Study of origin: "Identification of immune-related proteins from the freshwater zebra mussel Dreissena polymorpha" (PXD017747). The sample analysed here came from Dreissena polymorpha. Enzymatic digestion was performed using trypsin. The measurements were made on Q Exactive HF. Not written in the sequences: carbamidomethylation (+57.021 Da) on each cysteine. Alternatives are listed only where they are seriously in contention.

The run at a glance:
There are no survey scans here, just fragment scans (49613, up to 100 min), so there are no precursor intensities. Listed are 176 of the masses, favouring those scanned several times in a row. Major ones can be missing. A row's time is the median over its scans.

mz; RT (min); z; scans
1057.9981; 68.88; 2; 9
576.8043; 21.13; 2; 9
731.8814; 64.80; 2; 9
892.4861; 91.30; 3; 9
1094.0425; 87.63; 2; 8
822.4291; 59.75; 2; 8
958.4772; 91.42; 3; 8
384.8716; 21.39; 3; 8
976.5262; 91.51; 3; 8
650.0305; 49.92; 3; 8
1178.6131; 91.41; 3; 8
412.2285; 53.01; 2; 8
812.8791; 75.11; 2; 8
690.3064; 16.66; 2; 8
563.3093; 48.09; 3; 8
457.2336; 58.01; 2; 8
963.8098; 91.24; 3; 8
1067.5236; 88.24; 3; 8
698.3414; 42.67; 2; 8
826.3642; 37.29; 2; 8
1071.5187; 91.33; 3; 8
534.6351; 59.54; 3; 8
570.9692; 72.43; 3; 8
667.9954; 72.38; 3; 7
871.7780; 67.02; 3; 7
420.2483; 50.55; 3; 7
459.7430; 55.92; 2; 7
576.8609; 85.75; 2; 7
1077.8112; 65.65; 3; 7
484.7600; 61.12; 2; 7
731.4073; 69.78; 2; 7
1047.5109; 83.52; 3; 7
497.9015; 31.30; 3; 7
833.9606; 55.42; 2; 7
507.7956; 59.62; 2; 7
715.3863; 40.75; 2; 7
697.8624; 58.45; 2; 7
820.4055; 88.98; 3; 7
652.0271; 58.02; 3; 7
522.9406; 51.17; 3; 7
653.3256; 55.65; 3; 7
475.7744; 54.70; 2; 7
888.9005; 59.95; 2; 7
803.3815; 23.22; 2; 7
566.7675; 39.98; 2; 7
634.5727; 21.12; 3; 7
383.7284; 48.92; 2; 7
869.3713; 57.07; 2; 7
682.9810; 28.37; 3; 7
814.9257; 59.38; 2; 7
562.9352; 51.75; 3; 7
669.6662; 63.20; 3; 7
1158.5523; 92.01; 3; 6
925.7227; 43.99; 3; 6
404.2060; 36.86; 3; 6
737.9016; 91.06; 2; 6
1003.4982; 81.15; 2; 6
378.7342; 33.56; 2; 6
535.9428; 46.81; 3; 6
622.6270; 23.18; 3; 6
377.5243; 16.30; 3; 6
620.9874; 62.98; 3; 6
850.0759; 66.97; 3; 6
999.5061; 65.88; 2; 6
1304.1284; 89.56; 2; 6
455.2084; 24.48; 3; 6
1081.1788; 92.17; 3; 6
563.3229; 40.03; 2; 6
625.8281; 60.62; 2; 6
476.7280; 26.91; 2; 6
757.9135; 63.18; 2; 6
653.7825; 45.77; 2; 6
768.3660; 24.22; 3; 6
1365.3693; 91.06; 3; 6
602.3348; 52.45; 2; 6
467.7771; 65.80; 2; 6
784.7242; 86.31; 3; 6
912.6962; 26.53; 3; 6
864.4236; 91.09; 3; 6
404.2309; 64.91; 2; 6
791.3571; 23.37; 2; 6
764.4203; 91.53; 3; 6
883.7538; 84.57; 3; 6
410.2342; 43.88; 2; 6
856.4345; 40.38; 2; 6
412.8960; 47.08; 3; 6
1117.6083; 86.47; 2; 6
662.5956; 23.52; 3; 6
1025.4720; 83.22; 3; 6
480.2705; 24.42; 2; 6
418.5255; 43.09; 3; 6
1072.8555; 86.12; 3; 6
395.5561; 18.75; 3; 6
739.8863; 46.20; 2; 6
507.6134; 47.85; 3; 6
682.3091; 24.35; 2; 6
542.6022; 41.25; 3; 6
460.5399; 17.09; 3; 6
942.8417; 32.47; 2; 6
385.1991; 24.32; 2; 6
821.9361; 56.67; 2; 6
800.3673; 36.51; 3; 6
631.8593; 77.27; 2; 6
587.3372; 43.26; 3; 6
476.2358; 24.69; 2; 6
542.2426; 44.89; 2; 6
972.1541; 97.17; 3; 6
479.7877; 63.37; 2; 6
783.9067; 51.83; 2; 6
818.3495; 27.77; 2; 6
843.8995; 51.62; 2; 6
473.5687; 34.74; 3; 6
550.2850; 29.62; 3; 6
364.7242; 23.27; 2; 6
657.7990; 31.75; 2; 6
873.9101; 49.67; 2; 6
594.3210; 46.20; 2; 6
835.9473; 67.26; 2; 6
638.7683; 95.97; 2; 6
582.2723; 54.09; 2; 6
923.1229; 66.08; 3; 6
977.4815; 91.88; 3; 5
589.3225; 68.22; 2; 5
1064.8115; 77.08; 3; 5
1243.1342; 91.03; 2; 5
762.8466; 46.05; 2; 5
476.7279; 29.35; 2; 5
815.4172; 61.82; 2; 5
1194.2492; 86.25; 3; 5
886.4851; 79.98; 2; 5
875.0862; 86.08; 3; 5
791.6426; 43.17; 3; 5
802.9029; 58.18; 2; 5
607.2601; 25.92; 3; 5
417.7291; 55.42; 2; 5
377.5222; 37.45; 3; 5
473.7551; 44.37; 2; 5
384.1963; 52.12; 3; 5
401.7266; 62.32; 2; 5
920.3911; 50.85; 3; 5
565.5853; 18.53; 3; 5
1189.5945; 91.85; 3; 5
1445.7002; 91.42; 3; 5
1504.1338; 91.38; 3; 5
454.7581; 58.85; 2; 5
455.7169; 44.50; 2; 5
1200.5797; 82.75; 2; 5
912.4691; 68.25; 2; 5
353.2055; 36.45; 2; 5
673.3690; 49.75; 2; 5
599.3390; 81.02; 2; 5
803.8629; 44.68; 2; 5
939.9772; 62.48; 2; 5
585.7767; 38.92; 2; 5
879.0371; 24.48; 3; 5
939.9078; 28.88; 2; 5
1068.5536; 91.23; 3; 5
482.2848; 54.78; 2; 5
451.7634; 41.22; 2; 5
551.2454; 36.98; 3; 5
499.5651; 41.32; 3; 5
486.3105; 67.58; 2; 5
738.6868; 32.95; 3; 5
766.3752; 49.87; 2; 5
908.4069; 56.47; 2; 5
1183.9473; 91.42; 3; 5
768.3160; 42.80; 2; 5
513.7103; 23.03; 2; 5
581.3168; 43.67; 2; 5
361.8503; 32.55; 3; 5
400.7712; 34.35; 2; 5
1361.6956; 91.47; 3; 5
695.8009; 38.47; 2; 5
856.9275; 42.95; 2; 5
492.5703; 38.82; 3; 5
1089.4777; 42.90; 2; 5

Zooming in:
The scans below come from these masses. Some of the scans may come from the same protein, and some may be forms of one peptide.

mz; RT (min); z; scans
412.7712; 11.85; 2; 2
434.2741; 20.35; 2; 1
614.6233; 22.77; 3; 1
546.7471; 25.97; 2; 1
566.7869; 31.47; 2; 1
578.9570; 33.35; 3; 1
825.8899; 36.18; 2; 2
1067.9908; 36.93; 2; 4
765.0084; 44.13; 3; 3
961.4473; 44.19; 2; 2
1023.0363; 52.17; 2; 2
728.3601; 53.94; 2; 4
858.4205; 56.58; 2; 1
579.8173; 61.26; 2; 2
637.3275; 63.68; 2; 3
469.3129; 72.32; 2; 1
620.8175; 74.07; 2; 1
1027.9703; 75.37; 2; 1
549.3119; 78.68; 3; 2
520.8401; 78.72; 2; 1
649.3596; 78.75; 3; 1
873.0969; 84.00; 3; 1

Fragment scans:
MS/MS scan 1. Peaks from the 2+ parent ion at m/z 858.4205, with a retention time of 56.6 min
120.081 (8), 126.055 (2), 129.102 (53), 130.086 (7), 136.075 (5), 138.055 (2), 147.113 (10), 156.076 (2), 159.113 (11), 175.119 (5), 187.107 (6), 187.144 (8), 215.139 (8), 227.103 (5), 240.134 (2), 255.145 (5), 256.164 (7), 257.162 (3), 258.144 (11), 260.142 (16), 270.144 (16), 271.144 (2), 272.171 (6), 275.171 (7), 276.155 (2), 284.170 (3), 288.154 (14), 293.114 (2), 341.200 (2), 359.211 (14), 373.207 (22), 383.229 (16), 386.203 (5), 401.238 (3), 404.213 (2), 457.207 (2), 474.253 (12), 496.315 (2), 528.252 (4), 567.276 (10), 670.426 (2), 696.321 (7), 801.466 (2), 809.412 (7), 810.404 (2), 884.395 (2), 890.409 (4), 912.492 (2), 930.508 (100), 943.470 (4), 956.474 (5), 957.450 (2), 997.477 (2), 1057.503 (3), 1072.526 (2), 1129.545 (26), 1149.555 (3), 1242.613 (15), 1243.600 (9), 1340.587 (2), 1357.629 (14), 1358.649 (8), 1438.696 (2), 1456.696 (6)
Possible sequences:
- MKVN(deam)GQTFLEYEQK 0.95
Matched peaks:
120.08 F immonium
129.10 y1-H2O
130.09 y1-NH3
136.08 Y immonium
147.11 y1
257.16 y2-H2O
258.14 y2-NH3
260.14 b2
275.17 y2
341.20 b3-H2O
359.21 b3
386.20 y3-H2O
404.21 y3
457.21 b4-NH3
567.28 y4
696.32 y5
809.41 y6
890.41 b8-NH3
956.47 y7
1149.56 b10
1242.61 y10
1340.59 y11-NH3
1357.63 y11
1438.70 y12-H2O
1456.70 y12

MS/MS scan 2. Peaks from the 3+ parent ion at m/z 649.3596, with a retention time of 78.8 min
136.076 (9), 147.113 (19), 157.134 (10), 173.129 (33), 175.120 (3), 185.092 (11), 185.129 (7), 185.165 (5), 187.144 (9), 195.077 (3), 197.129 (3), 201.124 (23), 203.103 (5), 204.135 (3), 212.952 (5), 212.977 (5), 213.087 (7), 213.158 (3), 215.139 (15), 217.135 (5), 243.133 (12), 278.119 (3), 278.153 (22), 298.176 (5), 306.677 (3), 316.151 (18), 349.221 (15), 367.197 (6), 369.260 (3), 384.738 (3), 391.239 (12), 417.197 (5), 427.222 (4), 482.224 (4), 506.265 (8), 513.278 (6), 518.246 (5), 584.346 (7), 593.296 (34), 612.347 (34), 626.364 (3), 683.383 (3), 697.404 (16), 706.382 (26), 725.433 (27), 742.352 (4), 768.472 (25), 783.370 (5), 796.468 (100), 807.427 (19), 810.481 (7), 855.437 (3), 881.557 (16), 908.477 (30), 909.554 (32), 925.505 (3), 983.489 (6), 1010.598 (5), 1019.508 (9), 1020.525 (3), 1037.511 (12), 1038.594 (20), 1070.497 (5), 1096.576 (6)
Possible sequences:
- VLRNELAIESM(diox)LKEIR 0.80
Matched peaks:
175.12 y1
185.17 a2
213.16 b2
306.68 b5²⁺
369.26 b3
513.28 internal-LRNE
612.35 b5
725.43 b6
768.47 a7
796.47 b7
881.56 a8
908.48 y7
909.55 b8
1010.60 a9
1019.51 y8-H2O
1037.51 y8
1038.59 b9

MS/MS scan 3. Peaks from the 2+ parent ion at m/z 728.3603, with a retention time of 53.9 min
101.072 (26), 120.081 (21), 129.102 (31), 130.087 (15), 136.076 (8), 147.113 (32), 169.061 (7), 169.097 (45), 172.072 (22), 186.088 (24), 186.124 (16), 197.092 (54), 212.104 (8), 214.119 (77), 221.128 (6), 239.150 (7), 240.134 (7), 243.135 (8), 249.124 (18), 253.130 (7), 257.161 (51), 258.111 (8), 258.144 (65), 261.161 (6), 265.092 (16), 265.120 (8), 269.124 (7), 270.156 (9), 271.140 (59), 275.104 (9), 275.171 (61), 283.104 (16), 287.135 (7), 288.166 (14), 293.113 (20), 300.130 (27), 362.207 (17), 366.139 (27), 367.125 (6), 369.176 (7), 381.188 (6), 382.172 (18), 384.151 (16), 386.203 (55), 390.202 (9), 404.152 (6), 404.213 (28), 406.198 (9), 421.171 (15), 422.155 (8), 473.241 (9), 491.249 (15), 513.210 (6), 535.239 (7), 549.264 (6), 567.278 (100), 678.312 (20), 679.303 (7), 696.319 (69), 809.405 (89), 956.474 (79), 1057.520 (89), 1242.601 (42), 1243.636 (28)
Compared with scan 1, the neutral mass is about 260.12 Da lighter. Recurring here: that scan's y1, y2, y3, y4, y5, y6, y7 and y10.
Possible sequences:
- VNGQTFLEYEQK 0.99
Matched peaks:
101.07 Q immonium
120.08 F immonium
129.10 y1-H2O
130.09 y1-NH3
136.08 Y immonium
147.11 y1
172.07 internal-NG
186.09 internal-GQ
186.12 a2
197.09 b2-NH3
214.12 b2
221.13 internal-TF-CO
243.14 internal-LE
249.12 internal-TF
253.13 b3-H2O
257.16 y2-H2O
258.14 y2-NH3
261.16 internal-FL
265.12 internal-EY-CO
269.12 internal-GQT-H2O
271.14 b3
275.10 internal-EY-H2O
275.17 y2
287.14 internal-GQT
293.11 internal-EY
300.13 internal-NGQ
362.21 internal-TFL
381.19 b4-H2O
382.17 b4-NH3
386.20 y3-H2O
390.20 internal-FLE
404.21 y3
406.20 internal-LEY
421.17 internal-YEQ
422.16 internal-EYE
491.25 internal-TFLE
535.24 internal-LEYE
549.26 y4-H2O
567.28 y4
678.31 y5-H2O
696.32 y5
809.41 y6
956.47 y7
1057.52 y8
1242.60 y10

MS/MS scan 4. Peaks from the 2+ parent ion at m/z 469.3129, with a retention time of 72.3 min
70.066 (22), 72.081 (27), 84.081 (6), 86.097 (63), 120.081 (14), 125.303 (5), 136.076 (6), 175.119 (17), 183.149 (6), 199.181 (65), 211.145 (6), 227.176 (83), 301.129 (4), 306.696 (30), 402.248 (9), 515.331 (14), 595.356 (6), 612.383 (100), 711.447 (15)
Possible sequences:
- LLVPILNR 0.99
Matched peaks:
70.07 P immonium
72.08 V immonium
86.10 L/I immonium
175.12 y1
183.15 internal-PI-CO
199.18 a2
211.15 internal-PI
227.18 b2
306.70 y5²⁺
402.25 y3
515.33 y4
595.36 y5-NH3
612.38 y5
711.45 y6

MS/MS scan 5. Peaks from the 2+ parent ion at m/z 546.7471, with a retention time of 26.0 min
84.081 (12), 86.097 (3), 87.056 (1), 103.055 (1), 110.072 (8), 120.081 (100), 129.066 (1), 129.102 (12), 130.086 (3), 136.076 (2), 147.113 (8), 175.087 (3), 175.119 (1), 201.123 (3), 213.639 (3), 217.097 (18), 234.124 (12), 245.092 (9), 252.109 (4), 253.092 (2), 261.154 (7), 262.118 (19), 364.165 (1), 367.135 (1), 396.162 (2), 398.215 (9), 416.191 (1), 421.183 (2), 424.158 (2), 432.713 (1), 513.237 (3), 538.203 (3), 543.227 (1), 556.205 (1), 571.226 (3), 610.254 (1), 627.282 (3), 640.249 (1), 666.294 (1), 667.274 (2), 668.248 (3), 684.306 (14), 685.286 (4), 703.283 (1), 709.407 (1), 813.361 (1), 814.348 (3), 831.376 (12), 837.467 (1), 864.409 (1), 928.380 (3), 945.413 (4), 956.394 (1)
Possible sequences:
- FNFGNDHNK 0.99
Matched peaks:
84.08 K-NH3 immonium
87.06 N immonium
110.07 H immonium
120.08 F immonium
129.10 y1-H2O
130.09 y1-NH3
147.11 y1
234.12 a2
245.09 b2-NH3
252.11 internal-HN
253.09 internal-DH
261.15 y2
262.12 b2
367.14 internal-NDH
398.22 y3
416.19 y7²⁺
424.16 internal-GNDH
513.24 y4
610.25 y5-NH3
627.28 y5
666.29 y6-H2O
667.27 y6-NH3
684.31 y6
813.36 y7-H2O
814.35 y7-NH3
831.38 y7
928.38 b8-H2O
945.41 y8

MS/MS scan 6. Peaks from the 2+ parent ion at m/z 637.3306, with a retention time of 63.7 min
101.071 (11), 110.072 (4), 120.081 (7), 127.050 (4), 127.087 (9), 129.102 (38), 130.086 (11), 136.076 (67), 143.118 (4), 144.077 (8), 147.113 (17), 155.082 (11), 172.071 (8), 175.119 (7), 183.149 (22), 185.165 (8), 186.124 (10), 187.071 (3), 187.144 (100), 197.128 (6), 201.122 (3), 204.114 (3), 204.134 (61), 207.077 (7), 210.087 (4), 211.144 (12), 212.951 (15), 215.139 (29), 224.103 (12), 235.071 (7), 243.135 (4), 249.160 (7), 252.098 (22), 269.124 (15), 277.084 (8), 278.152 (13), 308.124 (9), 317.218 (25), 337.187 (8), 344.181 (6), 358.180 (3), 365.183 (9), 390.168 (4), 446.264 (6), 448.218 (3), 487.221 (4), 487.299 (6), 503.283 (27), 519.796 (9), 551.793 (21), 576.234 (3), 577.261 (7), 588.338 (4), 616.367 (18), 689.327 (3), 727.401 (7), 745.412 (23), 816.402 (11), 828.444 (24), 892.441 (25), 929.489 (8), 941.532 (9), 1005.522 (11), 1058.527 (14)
Possible sequences:
- NGPLM(ox)ELGEIGK 0.90
Matched peaks:
129.10 y1-H2O
130.09 y1-NH3
144.08 a2
147.11 y1
172.07 b2
186.12 y2-H2O
204.13 y2
252.10 b3-NH3
269.12 b3
317.22 y3
358.18 internal-PLM(ox)
365.18 b4-NH3
390.17 internal-LM(ox)E
446.26 y4
487.22 internal-PLM(ox)E
503.28 y5
519.80 y10-CH4SO²⁺
551.79 y10²⁺
616.37 y6
727.40 y7-H2O
745.41 y7
828.44 y8-CH4SO
892.44 y8
941.53 y9-CH4SO
1005.52 y9

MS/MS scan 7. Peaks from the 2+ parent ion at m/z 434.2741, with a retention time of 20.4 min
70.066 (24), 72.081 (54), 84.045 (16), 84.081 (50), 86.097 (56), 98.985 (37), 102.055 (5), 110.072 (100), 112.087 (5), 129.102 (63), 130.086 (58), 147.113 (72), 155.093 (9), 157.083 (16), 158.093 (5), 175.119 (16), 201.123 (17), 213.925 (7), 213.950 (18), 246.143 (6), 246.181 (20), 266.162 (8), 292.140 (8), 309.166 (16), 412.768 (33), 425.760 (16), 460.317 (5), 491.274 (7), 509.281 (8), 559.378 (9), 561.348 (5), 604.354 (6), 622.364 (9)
Possible sequences:
- HK(carb)VTLVK 0.65
- (carb)-HKVTLVK 0.25
The doubt is over which residue is modified.
Matched peaks, assuming the first:
72.08 V immonium
84.08 K-NH3 immonium
86.10 L/I immonium
110.07 H immonium
129.10 y1-H2O
130.09 y1-NH3
147.11 y1
201.12 internal-VT
246.14 b4-H2O²⁺
246.18 y2
292.14 b2-NH3
309.17 b2
425.76 p-NH3²⁺
460.32 y4
491.27 b4-H2O
509.28 b4
559.38 y5
604.35 b5-H2O
622.36 b5

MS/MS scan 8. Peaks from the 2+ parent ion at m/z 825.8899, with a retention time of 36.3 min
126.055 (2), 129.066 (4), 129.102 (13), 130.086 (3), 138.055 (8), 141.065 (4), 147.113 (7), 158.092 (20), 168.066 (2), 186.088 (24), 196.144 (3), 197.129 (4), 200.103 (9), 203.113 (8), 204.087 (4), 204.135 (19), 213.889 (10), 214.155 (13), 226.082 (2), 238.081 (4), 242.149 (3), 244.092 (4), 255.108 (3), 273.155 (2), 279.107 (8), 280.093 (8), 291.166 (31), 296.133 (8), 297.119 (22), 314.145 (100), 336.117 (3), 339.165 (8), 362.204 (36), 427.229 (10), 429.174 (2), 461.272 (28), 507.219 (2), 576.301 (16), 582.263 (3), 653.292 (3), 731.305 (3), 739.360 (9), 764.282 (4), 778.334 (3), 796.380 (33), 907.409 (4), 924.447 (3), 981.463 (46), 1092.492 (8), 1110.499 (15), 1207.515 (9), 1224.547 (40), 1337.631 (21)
Possible sequences:
- NAQINEGQGYDVASGK 0.99
Matched peaks:
129.10 y1-H2O
130.09 y1-NH3
147.11 y1
158.09 a2
186.09 b2
200.10 internal-AQ
204.14 y2
214.16 internal-QI-CO
226.08 internal-NE-H2O
242.15 internal-QI
244.09 internal-NE
273.16 y3-H2O
291.17 y3
296.13 b3-H2O
297.12 b3-NH3
314.15 b3
336.12 internal-GYD
362.20 y4
427.23 b4
429.17 internal-NEGQ
461.27 y5
576.30 y6
653.29 b6-NH3
739.36 y7
796.38 y8
907.41 y9-NH3
924.45 y9
981.46 y10
1092.49 y11-H2O
1110.50 y11
1207.52 y12-NH3
1224.55 y12
1337.63 y13

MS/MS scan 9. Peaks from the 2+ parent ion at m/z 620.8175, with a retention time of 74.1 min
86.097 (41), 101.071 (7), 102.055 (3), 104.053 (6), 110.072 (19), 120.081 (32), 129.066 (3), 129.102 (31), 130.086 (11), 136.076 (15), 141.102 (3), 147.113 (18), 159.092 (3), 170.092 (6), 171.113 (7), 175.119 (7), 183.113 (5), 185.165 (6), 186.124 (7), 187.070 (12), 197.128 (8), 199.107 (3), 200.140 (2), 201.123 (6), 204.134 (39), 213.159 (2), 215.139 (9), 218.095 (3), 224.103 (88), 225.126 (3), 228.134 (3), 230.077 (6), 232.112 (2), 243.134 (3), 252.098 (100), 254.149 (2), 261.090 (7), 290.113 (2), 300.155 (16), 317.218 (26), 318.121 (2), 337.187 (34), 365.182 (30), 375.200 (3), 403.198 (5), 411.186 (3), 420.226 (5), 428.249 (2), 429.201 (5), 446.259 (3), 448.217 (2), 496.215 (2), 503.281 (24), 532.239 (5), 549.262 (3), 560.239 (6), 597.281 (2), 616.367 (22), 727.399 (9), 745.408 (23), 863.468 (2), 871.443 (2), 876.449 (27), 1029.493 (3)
Relative to scan 6, the neutral mass is about 33.03 Da lighter. Shared peaks include that scan's y1, y2, y3, y4, y5, y6 and y7.
Possible sequences:
- N(-nh3)GPLMELGEIGK 0.70
Matched peaks:
86.10 L/I immonium
102.06 E immonium
104.05 M immonium
129.10 y1-H2O
130.09 y1-NH3
147.11 y1
171.11 internal-LG
186.12 y2-H2O
187.07 internal-GE
204.13 y2
215.14 internal-EL-CO
224.10 a3
243.13 internal-EL
252.10 b3
261.09 internal-ME
300.16 internal-ELG
317.22 y3
337.19 a4
365.18 b4
428.25 y4-H2O
446.26 y4
503.28 y5
616.37 y6
727.40 y7-H2O
745.41 y7
876.45 y8

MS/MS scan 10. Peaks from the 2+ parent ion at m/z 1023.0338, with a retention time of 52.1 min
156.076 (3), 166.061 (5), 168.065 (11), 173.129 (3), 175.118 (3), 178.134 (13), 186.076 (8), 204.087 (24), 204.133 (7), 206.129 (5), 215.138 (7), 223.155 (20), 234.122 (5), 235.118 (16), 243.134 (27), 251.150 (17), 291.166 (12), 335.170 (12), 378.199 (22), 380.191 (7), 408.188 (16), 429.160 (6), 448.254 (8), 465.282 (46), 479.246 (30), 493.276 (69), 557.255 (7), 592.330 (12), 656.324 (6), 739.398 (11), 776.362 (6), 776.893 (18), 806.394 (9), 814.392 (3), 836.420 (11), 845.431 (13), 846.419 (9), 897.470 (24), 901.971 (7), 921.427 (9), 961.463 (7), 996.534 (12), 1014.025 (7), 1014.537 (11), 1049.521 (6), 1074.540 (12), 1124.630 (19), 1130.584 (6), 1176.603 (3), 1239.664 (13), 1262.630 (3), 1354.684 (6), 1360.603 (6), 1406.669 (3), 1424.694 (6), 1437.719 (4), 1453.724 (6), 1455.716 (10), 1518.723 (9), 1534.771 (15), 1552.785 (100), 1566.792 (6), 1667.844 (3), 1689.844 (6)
Possible sequences:
- LEIHPTDDKVGTFITSSGK 0.99
Matched peaks:
204.13 y2
215.14 a2
223.16 internal-IH-CO
235.12 internal-HP
243.13 b2
251.15 internal-IH
291.17 y3
378.20 y4
380.19 internal-EIH
429.16 internal-PTDD
465.28 a4
479.25 y5
493.28 b4
557.26 internal-PTDDK
592.33 y6
656.32 internal-PTDDKV
739.40 y7
776.89 y15²⁺
806.39 b7
836.42 y16-H2O²⁺
845.43 y16²⁺
897.47 y9
901.97 y17²⁺
921.43 b8
996.53 y10
1014.03 p-H2O²⁺
1049.52 b9
1124.63 y11
1130.58 b10-H2O
1239.66 y12
1354.68 y13
1437.72 y14-H2O
1453.72 b13
1455.72 y14
1534.77 y15-H2O
1552.79 y15
1566.79 b14
1667.84 b15
1689.84 y16

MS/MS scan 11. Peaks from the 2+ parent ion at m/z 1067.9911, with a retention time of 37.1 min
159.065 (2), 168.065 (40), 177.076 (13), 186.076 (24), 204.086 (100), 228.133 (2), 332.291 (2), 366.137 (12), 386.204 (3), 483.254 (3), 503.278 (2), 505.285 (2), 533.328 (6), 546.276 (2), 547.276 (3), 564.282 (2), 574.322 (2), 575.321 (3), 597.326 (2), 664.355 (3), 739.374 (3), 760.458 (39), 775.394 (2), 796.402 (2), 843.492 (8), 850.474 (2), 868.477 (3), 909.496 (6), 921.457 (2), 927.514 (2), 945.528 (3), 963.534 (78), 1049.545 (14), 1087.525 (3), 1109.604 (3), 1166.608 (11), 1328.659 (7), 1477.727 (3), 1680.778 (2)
Possible sequences: unidentified

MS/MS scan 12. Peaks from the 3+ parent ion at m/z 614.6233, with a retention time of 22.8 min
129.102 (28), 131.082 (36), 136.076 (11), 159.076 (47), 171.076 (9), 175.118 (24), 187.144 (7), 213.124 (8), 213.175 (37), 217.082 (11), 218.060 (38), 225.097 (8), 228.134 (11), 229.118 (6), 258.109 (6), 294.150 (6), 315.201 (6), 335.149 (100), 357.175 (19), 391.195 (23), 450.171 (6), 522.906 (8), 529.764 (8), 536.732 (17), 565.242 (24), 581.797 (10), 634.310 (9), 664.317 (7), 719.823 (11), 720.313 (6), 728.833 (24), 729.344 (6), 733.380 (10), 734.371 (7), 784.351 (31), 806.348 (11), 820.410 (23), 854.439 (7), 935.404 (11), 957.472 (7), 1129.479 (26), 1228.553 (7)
Possible sequences:
- SAVQEVVGHENNKDCR 0.99
Matched peaks:
131.08 a2
159.08 b2
175.12 y1
217.08 y3-NH3²⁺
228.13 internal-VQ
229.12 internal-EV
258.11 internal-QE
335.15 y2
357.18 internal-VQE
450.17 y3
536.73 y8²⁺
565.24 y9²⁺
664.32 y11²⁺
719.82 y12-H2O²⁺
720.31 y12-NH3²⁺
728.83 y12²⁺
784.35 y13-NH3²⁺
806.35 y6
935.40 y7
1129.48 y9
1228.55 y10

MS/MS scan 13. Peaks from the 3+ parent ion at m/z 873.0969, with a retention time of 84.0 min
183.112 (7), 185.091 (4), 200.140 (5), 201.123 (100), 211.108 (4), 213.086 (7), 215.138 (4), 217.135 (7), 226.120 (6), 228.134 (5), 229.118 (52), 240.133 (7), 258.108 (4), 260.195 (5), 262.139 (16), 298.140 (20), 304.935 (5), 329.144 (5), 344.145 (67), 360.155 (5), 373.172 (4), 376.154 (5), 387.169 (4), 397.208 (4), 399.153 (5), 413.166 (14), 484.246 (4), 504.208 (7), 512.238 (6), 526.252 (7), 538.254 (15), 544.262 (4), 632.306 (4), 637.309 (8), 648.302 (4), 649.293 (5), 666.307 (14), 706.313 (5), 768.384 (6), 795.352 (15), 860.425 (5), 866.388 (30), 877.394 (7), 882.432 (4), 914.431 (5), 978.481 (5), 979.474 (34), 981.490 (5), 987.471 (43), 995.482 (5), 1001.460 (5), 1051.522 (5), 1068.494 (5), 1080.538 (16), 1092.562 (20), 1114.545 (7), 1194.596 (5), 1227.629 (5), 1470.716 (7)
Possible sequences: unidentified

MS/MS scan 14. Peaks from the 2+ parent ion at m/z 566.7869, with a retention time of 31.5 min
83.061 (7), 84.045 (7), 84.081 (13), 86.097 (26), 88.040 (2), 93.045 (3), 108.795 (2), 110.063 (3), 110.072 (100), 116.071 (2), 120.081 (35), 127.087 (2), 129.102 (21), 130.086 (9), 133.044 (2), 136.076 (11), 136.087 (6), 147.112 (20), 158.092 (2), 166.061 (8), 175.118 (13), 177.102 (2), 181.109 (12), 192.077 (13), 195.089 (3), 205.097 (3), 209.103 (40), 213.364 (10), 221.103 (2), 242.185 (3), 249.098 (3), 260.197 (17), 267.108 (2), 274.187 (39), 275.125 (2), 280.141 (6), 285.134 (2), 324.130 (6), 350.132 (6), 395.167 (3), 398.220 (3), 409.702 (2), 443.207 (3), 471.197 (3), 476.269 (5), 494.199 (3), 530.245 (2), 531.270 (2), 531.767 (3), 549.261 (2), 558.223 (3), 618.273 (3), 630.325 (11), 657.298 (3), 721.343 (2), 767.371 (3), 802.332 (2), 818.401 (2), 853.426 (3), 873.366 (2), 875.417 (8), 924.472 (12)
Possible sequences:
- AHADYVTDLK 0.99
Matched peaks:
84.08 K-NH3 immonium
86.10 L/I immonium
88.04 D immonium
110.07 H immonium
129.10 y1-H2O
130.09 y1-NH3
136.08 Y immonium
147.11 y1
181.11 a2
209.10 b2
242.19 y2-H2O
260.20 y2
280.14 b3
324.13 internal-HAD
350.13 internal-ADY
395.17 b4
476.27 y4
531.27 y9²⁺
531.77 y9²⁺ 13C
558.22 b5
657.30 b6
853.43 y7
873.37 b8
924.47 y8

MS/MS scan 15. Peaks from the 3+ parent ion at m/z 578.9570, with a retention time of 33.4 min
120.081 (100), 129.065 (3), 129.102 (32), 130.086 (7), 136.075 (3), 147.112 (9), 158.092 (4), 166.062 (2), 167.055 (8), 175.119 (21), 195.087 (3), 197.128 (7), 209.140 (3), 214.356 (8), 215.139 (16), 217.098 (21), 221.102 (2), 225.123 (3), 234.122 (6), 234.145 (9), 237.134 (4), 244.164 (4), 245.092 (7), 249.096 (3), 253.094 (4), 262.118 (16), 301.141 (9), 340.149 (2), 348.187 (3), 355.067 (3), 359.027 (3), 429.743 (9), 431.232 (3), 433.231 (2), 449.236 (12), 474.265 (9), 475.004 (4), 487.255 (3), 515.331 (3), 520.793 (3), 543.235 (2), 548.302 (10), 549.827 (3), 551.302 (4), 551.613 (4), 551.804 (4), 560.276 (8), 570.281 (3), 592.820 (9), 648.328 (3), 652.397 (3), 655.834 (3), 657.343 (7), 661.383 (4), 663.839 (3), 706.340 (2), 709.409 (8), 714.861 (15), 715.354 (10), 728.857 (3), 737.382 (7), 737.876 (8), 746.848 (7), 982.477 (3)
Against scan 5, the neutral mass is about 642.37 Da heavier. The peaks in common include that scan's b2 and y1. Shifted by that mass, divided by the ion's charge: that scan's y7²⁺ to 737.38 (y13²⁺ here).
Possible sequences:
- FNFGNDHNKIVTNSK 0.99
Matched peaks:
120.08 F immonium
129.10 y1-H2O
130.09 y1-NH3
147.11 y1
225.12 y4²⁺
234.12 a2
234.15 y2
245.09 b2-NH3
253.09 internal-DH
262.12 b2
348.19 y3
431.23 y4-H2O
449.24 y4
520.79 y9²⁺
548.30 y5
661.38 y6
663.84 y12²⁺
728.86 y13-NH3²⁺
737.38 y13²⁺

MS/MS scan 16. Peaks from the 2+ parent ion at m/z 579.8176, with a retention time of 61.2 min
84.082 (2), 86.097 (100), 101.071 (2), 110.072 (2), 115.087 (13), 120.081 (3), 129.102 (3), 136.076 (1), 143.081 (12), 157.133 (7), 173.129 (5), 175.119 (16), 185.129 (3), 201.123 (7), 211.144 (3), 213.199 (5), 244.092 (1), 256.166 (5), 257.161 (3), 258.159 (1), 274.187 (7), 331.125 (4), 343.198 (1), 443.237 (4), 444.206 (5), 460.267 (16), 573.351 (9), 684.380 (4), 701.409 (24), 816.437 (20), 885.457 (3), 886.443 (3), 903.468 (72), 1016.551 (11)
Possible sequences:
- AAISDQIWVR 0.99
Matched peaks:
86.10 L/I immonium
101.07 Q immonium
115.09 a2
143.08 b2
157.13 internal-AI-CO
173.13 internal-IS-CO
175.12 y1
185.13 internal-AI
201.12 internal-IS
244.09 internal-DQ
256.17 b3
257.16 y2-NH3
274.19 y2
331.13 internal-SDQ
343.20 b4
443.24 y3-NH3
444.21 internal-ISDQ
460.27 y3
573.35 y4
684.38 y5-NH3
701.41 y5
816.44 y6
886.44 y7-NH3
903.47 y7
1016.55 y8

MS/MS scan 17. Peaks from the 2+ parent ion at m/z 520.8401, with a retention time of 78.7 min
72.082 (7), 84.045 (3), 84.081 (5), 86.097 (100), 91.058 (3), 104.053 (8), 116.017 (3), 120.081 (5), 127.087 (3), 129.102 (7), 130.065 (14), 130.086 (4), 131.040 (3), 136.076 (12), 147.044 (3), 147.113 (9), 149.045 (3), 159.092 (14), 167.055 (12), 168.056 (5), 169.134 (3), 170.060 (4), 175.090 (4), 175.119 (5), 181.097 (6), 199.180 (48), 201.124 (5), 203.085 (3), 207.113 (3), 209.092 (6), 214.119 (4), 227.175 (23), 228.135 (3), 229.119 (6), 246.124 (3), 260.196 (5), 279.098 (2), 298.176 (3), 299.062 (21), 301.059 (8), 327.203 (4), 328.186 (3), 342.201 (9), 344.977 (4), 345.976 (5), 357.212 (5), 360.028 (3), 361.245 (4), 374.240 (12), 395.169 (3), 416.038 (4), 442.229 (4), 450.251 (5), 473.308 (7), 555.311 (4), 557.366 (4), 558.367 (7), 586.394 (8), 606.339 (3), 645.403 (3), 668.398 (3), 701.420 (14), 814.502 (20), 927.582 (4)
Possible sequences:
- IILDIVNLK 0.75
Matched peaks:
72.08 V immonium
84.08 K-NH3 immonium
86.10 L/I immonium
129.10 y1-H2O
130.09 y1-NH3
147.11 y1
199.18 a2
201.12 internal-LD-CO
214.12 internal-VN
227.18 b2
228.14 internal-NL
229.12 internal-LD
260.20 y2
327.20 internal-IVN
328.19 internal-DIV
342.20 internal-ILD
357.21 y3-NH3
374.24 y3
442.23 internal-DIVN
473.31 y4
586.39 y5
701.42 y6
814.50 y7
927.58 y8

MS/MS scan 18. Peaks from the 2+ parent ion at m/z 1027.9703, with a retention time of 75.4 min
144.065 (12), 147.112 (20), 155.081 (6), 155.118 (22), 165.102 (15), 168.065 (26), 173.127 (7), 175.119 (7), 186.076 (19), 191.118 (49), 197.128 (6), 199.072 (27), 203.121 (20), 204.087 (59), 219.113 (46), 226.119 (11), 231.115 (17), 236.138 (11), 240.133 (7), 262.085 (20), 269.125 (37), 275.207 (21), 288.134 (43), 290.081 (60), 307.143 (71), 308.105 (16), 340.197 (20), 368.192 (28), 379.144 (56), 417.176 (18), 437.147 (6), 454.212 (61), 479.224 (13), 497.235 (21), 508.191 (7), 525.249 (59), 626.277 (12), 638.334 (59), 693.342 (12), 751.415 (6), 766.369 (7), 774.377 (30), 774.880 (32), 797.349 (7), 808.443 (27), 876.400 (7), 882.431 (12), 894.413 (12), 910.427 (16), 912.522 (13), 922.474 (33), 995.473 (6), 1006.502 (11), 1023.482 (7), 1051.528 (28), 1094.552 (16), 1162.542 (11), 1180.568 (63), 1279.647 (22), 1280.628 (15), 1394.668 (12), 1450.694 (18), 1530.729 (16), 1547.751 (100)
Possible sequences:
- AFCEPGNVEENGILAFCK 0.99
Matched peaks:
147.11 y1
155.08 internal-PG
191.12 a2
219.11 b2
262.09 internal-CE-CO
269.13 internal-PGN
290.08 internal-CE
307.14 y2
308.11 internal-FC
368.19 internal-PGNV
379.14 b3
437.15 internal-FCE
454.21 y3
497.24 internal-PGNVE
508.19 b4
525.25 y4
626.28 internal-PGNVEE
638.33 y5
751.42 y6
774.38 y14²⁺
774.88 y14²⁺ 13C
808.44 y7
922.47 y8
1051.53 y9
1162.54 y10-H2O
1180.57 y10
1279.65 y11
1450.69 y13
1530.73 y14-NH3
1547.75 y14

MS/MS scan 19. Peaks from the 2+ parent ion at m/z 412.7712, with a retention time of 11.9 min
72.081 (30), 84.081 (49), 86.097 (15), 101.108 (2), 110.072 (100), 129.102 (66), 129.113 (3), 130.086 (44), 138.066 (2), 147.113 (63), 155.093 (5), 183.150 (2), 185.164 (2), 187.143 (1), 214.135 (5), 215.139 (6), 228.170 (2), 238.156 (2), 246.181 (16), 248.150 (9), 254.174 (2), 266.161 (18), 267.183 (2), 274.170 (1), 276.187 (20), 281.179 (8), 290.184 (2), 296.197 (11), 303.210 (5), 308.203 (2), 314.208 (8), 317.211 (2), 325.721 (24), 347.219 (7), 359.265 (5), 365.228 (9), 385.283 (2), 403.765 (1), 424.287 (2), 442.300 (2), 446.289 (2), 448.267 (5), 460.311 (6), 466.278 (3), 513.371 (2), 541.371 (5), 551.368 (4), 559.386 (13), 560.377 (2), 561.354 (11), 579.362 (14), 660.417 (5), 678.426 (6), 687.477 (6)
Possible sequences:
- HKVTLVK 0.99
Matched peaks:
72.08 V immonium
84.08 K-NH3 immonium
86.10 L/I immonium
101.11 K immonium
110.07 H immonium
129.10 y1-H2O
130.09 y1-NH3
147.11 y1
187.14 internal-TL-CO
215.14 internal-TL
228.17 y2-H2O
246.18 y2
248.15 b2-H2O
266.16 b2
281.18 b5-H2O²⁺
290.18 b5²⁺
296.20 internal-VTL-H2O
314.21 internal-VTL
347.22 b3-H2O
359.27 y3
365.23 b3
403.77 p-H2O²⁺
442.30 y4-H2O
448.27 b4-H2O
460.31 y4
466.28 b4
541.37 y5-H2O
551.37 a5
559.39 y5
561.35 b5-H2O
579.36 b5
660.42 b6-H2O
678.43 b6
687.48 y6

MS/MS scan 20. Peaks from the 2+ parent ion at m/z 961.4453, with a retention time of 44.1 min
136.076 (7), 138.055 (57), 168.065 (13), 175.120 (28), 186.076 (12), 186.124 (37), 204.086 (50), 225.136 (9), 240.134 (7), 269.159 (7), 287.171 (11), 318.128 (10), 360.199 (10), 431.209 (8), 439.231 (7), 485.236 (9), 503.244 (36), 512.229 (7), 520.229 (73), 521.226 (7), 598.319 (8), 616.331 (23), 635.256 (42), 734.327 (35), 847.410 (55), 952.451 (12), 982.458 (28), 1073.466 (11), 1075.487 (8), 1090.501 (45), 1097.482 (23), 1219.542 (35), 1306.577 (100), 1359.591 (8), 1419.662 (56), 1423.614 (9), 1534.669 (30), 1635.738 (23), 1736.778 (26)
Possible sequences: unassigned

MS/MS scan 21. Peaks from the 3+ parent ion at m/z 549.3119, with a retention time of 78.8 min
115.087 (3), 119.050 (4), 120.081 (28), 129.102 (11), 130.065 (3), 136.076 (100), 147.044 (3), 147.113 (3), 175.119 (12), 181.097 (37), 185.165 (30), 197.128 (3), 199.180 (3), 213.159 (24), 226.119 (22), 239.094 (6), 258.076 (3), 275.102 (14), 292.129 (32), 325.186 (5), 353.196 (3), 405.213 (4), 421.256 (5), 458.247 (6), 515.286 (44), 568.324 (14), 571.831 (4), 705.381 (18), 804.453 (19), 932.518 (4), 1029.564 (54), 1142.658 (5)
Possible sequences:
- YQLVIPQVHFFVR 0.99
Matched peaks:
120.08 F immonium
136.08 Y immonium
175.12 y1
185.17 internal-LV-CO
213.16 internal-LV
226.12 internal-PQ
275.10 b2-NH3
292.13 b2
325.19 internal-PQV
353.20 y5²⁺
405.21 b3
421.26 y3
458.25 y7-NH3²⁺
515.29 y8²⁺
568.32 y4
571.83 y9²⁺
705.38 y5
804.45 y6
932.52 y7
1029.56 y8
1142.66 y9

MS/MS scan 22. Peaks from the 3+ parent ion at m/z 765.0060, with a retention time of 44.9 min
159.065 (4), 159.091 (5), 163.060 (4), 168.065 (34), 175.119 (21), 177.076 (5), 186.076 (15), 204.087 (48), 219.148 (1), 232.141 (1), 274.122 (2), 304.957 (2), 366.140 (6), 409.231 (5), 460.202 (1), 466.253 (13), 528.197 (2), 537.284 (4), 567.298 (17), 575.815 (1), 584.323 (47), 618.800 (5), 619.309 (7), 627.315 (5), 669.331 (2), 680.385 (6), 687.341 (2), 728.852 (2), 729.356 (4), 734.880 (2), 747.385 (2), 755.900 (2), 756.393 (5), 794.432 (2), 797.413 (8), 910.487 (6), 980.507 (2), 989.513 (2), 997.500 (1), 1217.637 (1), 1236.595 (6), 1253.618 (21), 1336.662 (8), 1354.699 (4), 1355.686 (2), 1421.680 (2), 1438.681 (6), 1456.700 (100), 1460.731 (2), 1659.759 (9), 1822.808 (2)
Possible sequences:
- AAMWNITGPHR with an N-glycan of about 1038 Da, composition not settled, taking the precursor as the M+1 isotope peak 0.90
Matched peaks:
159.09 W immonium
168.07 HexNAc-2H2O
175.12 y1
186.08 HexNAc-H2O
204.09 HexNAc
274.12 b3
366.14 HexHexNAc
409.23 y3
460.20 b4
466.25 y4
528.20 Hex2HexNAc
567.30 y5
627.32 Y0²⁺
680.39 y6
728.85 Y1²⁺
794.43 y7
980.51 y8
1253.62 Y0
1456.70 Y1

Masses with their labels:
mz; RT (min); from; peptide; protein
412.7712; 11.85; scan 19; HKVTLVK; Uncharacterized protein (A0A9D4JPL9)
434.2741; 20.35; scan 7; HK(carb)VTLVK (site uncertain); Uncharacterized protein (A0A9D4JPL9)
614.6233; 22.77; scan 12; SAVQEVVGHENNKDCR; Coronin (A0A9D4CR63)
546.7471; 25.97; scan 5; FNFGNDHNK; Galectin (A0A9D4KST6)
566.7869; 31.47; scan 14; AHADYVTDLK; Coronin (A0A9D4CR63)
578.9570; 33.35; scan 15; FNFGNDHNKIVTNSK; Galectin (A0A9D4KST6)
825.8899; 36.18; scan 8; NAQINEGQGYDVASGK; C1q domain-containing protein (A0A9D4DWS0)
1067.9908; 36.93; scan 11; no label; -
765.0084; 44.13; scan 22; AAMWNITGPHR, glycosylated (about 1038 Da of glycan, composition uncertain), taking the precursor as the M+1 isotope peak; Uncharacterized protein (A0A9D4JPL9)
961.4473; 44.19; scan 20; no label; -
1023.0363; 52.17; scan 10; LEIHPTDDKVGTFITSSGK; Uncharacterized protein (A0A9D4JPL9)
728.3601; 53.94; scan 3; VNGQTFLEYEQK; Galectin (A0A9D4KST6)
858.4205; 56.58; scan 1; MKVN(deam)GQTFLEYEQK; Galectin (A0A9D4KST6)
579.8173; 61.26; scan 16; AAISDQIWVR; a variant or close relative of C1q domain-containing protein (A0A9D4DWS0)
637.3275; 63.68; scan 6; NGPLM(ox)ELGEIGK; Uncharacterized protein (A0A9D4JPL9)
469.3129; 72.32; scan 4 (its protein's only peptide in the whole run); LLVPILNR; Thioredoxin domain-containing protein (A0A9D4DIH0) (rests on one peptide)
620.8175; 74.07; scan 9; N(-nh3)GPLMELGEIGK (uncertain); Uncharacterized protein (A0A9D4JPL9), if the peptide is right
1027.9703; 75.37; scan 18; AFCEPGNVEENGILAFCK; Tyrosine--tRNA ligase (A0A9D4HS36)
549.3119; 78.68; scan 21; YQLVIPQVHFFVR; a variant or close relative of C1q domain-containing protein (A0A9D4DWS0)
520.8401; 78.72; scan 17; IILDIVNLK (uncertain); -
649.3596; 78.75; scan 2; VLRNELAIESM(diox)LKEIR (uncertain); Uncharacterized protein (A0A9D4JP94), if the peptide is right
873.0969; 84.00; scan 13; no label; -

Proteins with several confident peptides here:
- Scans 1, 3, 5 and 15: 4 peptides of Galectin (DPMN_087444, A0A9D4KST6). These scans cover residues 60-74 and 110-123 of its 146 residues.
- Scans 6, 7, 10, 19 and 22: 4 peptides of Uncharacterized protein (DPMN_117771, A0A9D4JPL9). These scans cover residues 781-791, 827-838 and 846-871 of its 884 residues. Scan 9 may belong here too.
- Scans 8, 16 and 21: 3 peptides of C1q domain-containing protein (DPMN_190403, A0A9D4DWS0) or of its close relatives.
- Scans 12 and 14: 2 peptides of Coronin (DPMN_056136, A0A9D4CR63). These scans cover residues 76-85 and 207-222 of its 429 residues.